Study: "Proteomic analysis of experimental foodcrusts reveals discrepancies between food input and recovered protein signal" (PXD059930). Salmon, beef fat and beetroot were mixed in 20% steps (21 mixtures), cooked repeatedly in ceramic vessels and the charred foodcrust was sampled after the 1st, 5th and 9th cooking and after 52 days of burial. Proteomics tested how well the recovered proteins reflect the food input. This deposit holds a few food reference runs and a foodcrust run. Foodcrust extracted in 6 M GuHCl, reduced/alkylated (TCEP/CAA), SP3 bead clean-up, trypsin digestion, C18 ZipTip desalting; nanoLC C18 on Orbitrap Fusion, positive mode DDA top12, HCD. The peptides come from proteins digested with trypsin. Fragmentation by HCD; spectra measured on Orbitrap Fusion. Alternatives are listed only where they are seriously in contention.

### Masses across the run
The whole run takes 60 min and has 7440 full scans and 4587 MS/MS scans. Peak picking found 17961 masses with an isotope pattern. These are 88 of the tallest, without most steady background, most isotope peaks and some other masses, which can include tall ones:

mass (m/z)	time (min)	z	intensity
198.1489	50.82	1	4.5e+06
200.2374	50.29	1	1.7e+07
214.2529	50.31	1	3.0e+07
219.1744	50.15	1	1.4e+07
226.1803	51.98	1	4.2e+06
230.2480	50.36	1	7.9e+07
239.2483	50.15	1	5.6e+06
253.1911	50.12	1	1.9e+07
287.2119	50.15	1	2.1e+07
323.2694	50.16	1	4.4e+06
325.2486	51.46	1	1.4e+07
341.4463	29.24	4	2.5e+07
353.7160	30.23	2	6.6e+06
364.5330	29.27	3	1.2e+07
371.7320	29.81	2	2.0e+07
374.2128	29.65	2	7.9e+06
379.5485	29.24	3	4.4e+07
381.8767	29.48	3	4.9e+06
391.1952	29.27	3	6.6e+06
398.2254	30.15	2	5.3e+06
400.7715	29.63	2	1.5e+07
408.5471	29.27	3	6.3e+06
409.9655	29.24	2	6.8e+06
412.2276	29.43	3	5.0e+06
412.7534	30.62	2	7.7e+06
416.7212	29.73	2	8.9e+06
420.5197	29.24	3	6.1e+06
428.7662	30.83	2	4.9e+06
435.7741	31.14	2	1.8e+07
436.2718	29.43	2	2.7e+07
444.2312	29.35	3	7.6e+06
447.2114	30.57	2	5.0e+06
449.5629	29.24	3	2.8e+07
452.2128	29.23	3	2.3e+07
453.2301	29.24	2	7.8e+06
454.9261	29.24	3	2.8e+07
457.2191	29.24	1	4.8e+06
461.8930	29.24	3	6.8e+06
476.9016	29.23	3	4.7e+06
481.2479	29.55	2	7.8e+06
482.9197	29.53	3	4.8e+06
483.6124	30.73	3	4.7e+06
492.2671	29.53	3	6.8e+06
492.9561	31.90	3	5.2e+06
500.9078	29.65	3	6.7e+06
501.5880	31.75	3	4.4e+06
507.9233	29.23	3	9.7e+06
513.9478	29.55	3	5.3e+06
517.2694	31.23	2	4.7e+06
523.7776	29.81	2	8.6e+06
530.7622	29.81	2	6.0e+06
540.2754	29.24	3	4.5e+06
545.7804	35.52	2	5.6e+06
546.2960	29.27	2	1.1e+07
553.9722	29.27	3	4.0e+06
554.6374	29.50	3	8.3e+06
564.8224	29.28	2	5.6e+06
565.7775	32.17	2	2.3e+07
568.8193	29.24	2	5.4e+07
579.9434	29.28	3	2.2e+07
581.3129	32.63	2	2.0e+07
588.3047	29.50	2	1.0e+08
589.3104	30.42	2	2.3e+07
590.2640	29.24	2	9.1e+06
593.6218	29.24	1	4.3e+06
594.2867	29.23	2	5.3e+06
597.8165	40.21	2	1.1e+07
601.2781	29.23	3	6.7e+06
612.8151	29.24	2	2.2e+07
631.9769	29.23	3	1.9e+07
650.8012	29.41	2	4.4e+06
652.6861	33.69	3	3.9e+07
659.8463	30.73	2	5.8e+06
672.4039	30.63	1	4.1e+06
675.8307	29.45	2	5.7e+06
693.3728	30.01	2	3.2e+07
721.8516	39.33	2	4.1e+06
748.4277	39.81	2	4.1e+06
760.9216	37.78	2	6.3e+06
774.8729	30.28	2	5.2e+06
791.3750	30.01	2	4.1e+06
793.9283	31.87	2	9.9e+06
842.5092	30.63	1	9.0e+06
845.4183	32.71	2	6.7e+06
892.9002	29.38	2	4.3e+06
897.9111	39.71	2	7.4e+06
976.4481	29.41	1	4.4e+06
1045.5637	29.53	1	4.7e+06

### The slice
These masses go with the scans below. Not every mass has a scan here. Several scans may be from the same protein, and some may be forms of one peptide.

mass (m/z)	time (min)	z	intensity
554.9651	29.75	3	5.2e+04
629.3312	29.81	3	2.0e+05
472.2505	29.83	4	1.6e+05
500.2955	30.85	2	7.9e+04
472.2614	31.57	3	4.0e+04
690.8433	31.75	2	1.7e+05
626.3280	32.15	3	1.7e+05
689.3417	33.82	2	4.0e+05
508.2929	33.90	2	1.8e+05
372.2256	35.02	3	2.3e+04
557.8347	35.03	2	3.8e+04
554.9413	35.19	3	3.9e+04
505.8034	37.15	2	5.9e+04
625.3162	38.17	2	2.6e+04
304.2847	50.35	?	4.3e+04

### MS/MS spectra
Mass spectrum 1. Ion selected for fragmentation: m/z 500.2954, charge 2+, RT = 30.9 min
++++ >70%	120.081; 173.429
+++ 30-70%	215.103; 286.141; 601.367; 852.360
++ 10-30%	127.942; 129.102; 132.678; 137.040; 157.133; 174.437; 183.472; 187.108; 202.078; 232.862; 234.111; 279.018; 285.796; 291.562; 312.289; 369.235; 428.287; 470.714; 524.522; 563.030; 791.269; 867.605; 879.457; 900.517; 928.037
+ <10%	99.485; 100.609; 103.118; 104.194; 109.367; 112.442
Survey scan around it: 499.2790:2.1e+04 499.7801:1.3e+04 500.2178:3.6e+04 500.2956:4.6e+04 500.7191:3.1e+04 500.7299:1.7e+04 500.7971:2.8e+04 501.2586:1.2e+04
Potential peptides: {"VDAIAIQAAK": "medium"}
What each peak is: {"129.102": "y1-18", "187.108": "a2", "215.103": "b2", "286.141": "b3", "601.367": "y6", "900.517": "y9"}

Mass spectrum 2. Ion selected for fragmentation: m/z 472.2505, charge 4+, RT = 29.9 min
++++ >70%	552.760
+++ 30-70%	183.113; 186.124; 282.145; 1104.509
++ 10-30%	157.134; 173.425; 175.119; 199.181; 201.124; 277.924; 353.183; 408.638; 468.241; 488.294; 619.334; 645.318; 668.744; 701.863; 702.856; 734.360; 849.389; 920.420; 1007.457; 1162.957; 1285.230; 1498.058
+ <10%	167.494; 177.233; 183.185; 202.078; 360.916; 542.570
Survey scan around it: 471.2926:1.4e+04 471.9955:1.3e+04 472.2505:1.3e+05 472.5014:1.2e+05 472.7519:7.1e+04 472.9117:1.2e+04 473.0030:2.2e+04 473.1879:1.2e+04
Potential peptides: {"EVAAILGKPSADDMANKR": "high"}
What each peak is: {"175.119": "y1", "186.124": "GK internal", "201.124": "a2", "282.145": "b3-18", "353.183": "b4-18", "468.241": "y13^3+", "488.294": "y4", "552.760": "y10^2+", "619.334": "y5", "645.318": "y12^2+", "701.863": "y13^2+", "734.360": "y6", "849.389": "y7", "920.420": "y8", "1007.457": "y9", "1104.509": "y10"}

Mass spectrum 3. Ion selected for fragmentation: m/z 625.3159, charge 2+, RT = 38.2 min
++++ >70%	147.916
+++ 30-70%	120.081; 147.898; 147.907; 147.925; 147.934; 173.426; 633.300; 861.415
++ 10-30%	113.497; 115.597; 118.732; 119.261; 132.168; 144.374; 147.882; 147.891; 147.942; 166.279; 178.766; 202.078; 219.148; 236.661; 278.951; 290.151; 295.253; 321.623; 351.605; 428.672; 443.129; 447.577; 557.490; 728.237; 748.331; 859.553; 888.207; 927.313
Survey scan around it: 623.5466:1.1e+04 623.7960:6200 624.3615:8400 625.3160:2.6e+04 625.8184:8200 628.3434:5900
Potential peptides: {"AAFVLDTPEMR": "fairly high"}
What each peak is: {"120.081": "Imm-F", "290.151": "b3", "633.300": "y5", "748.331": "y6", "861.415": "y7"}

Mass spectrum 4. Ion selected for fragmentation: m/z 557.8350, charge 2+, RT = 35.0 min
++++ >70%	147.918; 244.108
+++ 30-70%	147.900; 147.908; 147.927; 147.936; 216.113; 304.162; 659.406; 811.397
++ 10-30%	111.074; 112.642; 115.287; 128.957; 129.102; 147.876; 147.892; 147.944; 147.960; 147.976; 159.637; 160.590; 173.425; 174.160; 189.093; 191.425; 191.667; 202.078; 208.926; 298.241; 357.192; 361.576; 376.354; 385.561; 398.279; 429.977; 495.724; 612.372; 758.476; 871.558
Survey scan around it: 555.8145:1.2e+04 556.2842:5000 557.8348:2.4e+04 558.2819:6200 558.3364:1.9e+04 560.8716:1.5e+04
Potential peptides: {"GWLVGIKVDK": "fairly high"}
What each peak is: {"129.102": "y1-18", "216.113": "a2", "244.108": "b2", "357.192": "b3", "398.279": "VGIK internal", "659.406": "y6", "758.476": "y7", "871.558": "y8"}

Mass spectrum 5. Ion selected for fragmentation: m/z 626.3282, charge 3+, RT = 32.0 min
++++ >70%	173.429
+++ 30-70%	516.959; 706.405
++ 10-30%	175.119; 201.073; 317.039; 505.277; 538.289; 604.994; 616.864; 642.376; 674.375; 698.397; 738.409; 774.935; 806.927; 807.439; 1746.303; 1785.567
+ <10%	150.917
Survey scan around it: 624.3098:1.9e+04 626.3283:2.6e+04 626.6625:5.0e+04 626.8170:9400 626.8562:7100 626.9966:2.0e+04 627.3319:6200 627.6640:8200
Potential peptides: {"YTHQDIAM(ox)ATITALRR": "fairly high"}
What each peak is: {"175.119": "y1", "538.289": "y14^3+", "604.994": "prec-64^3+", "616.864": "y11^2+", "642.376": "y12-64^2+", "674.375": "y12^2+", "706.405": "y13-64^2+", "738.409": "y13^2+", "774.935": "y14-64^2+", "806.927": "y14^2+"}

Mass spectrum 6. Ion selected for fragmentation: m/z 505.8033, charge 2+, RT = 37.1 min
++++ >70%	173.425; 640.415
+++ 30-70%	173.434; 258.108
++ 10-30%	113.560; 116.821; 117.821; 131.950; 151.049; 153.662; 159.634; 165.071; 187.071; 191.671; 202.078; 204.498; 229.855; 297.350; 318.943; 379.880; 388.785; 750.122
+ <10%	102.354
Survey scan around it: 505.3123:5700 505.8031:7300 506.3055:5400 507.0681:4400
Potential peptides: {"ADAIPILAAR": "fairly high"}
What each peak is: {"187.071": "b2", "258.108": "b3", "640.415": "y6"}

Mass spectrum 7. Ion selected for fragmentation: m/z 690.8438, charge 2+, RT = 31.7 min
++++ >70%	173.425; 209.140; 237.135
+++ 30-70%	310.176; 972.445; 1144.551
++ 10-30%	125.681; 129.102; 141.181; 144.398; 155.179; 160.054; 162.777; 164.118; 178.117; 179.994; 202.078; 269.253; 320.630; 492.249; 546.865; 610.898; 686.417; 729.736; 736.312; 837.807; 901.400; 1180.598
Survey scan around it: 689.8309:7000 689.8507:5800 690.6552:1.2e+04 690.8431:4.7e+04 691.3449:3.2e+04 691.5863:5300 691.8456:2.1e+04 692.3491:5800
Potential peptides: {"HVYDIASDAVYK": "fairly high"}
What each peak is: {"129.102": "y1-18", "209.140": "a2", "237.135": "b2", "310.176": "y2", "901.400": "b8", "972.445": "b9", "1144.551": "y10"}

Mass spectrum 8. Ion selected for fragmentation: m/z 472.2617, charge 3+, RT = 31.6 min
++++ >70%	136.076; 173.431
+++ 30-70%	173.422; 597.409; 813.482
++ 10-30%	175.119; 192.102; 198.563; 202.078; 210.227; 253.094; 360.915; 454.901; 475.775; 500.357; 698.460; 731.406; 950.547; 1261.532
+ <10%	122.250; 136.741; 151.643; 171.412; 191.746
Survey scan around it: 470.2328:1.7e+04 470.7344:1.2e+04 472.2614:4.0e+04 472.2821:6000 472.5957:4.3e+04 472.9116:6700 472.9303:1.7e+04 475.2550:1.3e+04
Potential peptides: {"YTSIHDTPILVR": "high"}
What each peak is: {"136.076": "Imm-Y", "175.119": "y1", "253.094": "HD internal", "475.775": "y8^2+", "500.357": "y4", "597.409": "y5", "698.460": "y6", "813.482": "y7", "950.547": "y8"}

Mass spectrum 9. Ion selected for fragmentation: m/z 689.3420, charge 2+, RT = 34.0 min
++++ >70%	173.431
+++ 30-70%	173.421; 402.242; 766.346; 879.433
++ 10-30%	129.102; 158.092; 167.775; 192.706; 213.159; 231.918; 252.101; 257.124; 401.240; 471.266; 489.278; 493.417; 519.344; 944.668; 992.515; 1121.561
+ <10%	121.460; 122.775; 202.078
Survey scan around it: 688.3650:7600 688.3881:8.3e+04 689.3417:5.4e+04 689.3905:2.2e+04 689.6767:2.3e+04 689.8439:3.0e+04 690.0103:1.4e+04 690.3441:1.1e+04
Potential peptides: {"NAAEILNEANYR": "fairly high"}
What each peak is: {"158.092": "a2", "257.124": "b3", "766.346": "y6", "879.433": "y7", "992.515": "y8", "1121.561": "y9"}

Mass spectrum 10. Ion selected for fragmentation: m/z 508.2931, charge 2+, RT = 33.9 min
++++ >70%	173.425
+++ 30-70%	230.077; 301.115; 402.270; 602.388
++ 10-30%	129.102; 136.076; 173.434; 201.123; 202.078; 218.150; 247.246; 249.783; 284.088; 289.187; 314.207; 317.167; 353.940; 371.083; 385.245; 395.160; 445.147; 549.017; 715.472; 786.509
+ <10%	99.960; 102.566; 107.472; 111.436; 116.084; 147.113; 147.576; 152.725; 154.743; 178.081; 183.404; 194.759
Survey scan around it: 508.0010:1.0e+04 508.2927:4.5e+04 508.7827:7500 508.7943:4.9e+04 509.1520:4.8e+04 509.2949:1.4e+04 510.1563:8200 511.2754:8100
Potential peptides: {"NDAISIIAAK": "high"}
What each peak is: {"129.102": "y1-18", "147.113": "y1", "201.123": "y2-17", "218.150": "y2", "230.077": "b2", "284.088": "b3-17", "289.187": "y3", "301.115": "b3", "314.207": "ISI internal", "385.245": "y4-17", "402.270": "y4", "602.388": "y6", "715.472": "y7", "786.509": "y8"}

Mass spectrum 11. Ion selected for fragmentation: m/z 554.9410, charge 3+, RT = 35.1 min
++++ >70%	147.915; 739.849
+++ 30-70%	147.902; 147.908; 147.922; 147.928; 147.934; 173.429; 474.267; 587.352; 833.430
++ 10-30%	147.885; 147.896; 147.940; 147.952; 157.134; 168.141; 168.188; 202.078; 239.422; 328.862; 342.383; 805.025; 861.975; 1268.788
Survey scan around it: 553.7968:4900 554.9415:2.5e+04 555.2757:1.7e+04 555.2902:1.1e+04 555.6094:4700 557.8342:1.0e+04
Potential peptides: not identified

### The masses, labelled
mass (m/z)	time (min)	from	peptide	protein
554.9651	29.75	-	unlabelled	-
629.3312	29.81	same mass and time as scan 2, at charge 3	EVAAILGKPSADDMANKR	Myosin light chain 3, skeletal muscle isoform (B5DGT2)
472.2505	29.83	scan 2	EVAAILGKPSADDMANKR	Myosin light chain 3, skeletal muscle isoform (B5DGT2)
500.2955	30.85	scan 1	VDAIAIQAAK (uncertain)	Nebulin isoform X1 (A0ABM3DPL0), if the peptide is right
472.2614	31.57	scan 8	YTSIHDTPILVR	Nebulin isoform X1 (A0ABM3DPL0)
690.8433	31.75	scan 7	HVYDIASDAVYK	Nebulin isoform X1 (A0ABM3DPL0)
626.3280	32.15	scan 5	YTHQDIAM(ox)ATITALRR	a variant or close relative of Fructose-bisphosphate aldolase A (B5DGM7)
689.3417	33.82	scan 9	NAAEILNEANYR	Nebulin isoform X1 (A0ABM3DPL0)
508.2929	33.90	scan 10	NDAISIIAAK	Nebulin isoform X1 (A0ABM3DPL0)
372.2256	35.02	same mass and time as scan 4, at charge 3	GWLVGIKVDK	a variant or close relative of Fructose-bisphosphate aldolase A (B5DGM7)
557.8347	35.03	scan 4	GWLVGIKVDK	a variant or close relative of Fructose-bisphosphate aldolase A (B5DGM7)
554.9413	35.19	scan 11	unlabelled	-
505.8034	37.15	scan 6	ADAIPILAAR	Nebulin isoform X1 (A0ABM3DPL0)
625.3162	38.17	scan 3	AAFVLDTPEMR	Nebulin isoform X1 (A0ABM3DPL0)
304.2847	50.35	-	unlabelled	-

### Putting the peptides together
- Scans 3, 6, 7, 8, 9 and 10: 6 peptides of Nebulin isoform X1 (LOC100194727, A0ABM3DPL0, Salmo salar). These scans cover residues 1047-1056, 1893-1904, 2022-2031, 3905-3916, 4975-4986 and 5955-5965 of its 6208 residues. Scan 1 may belong here too.
- Scans 4 and 5: 2 peptides of Fructose-bisphosphate aldolase A (B5DGM7, Salmo salar) or of its close relatives.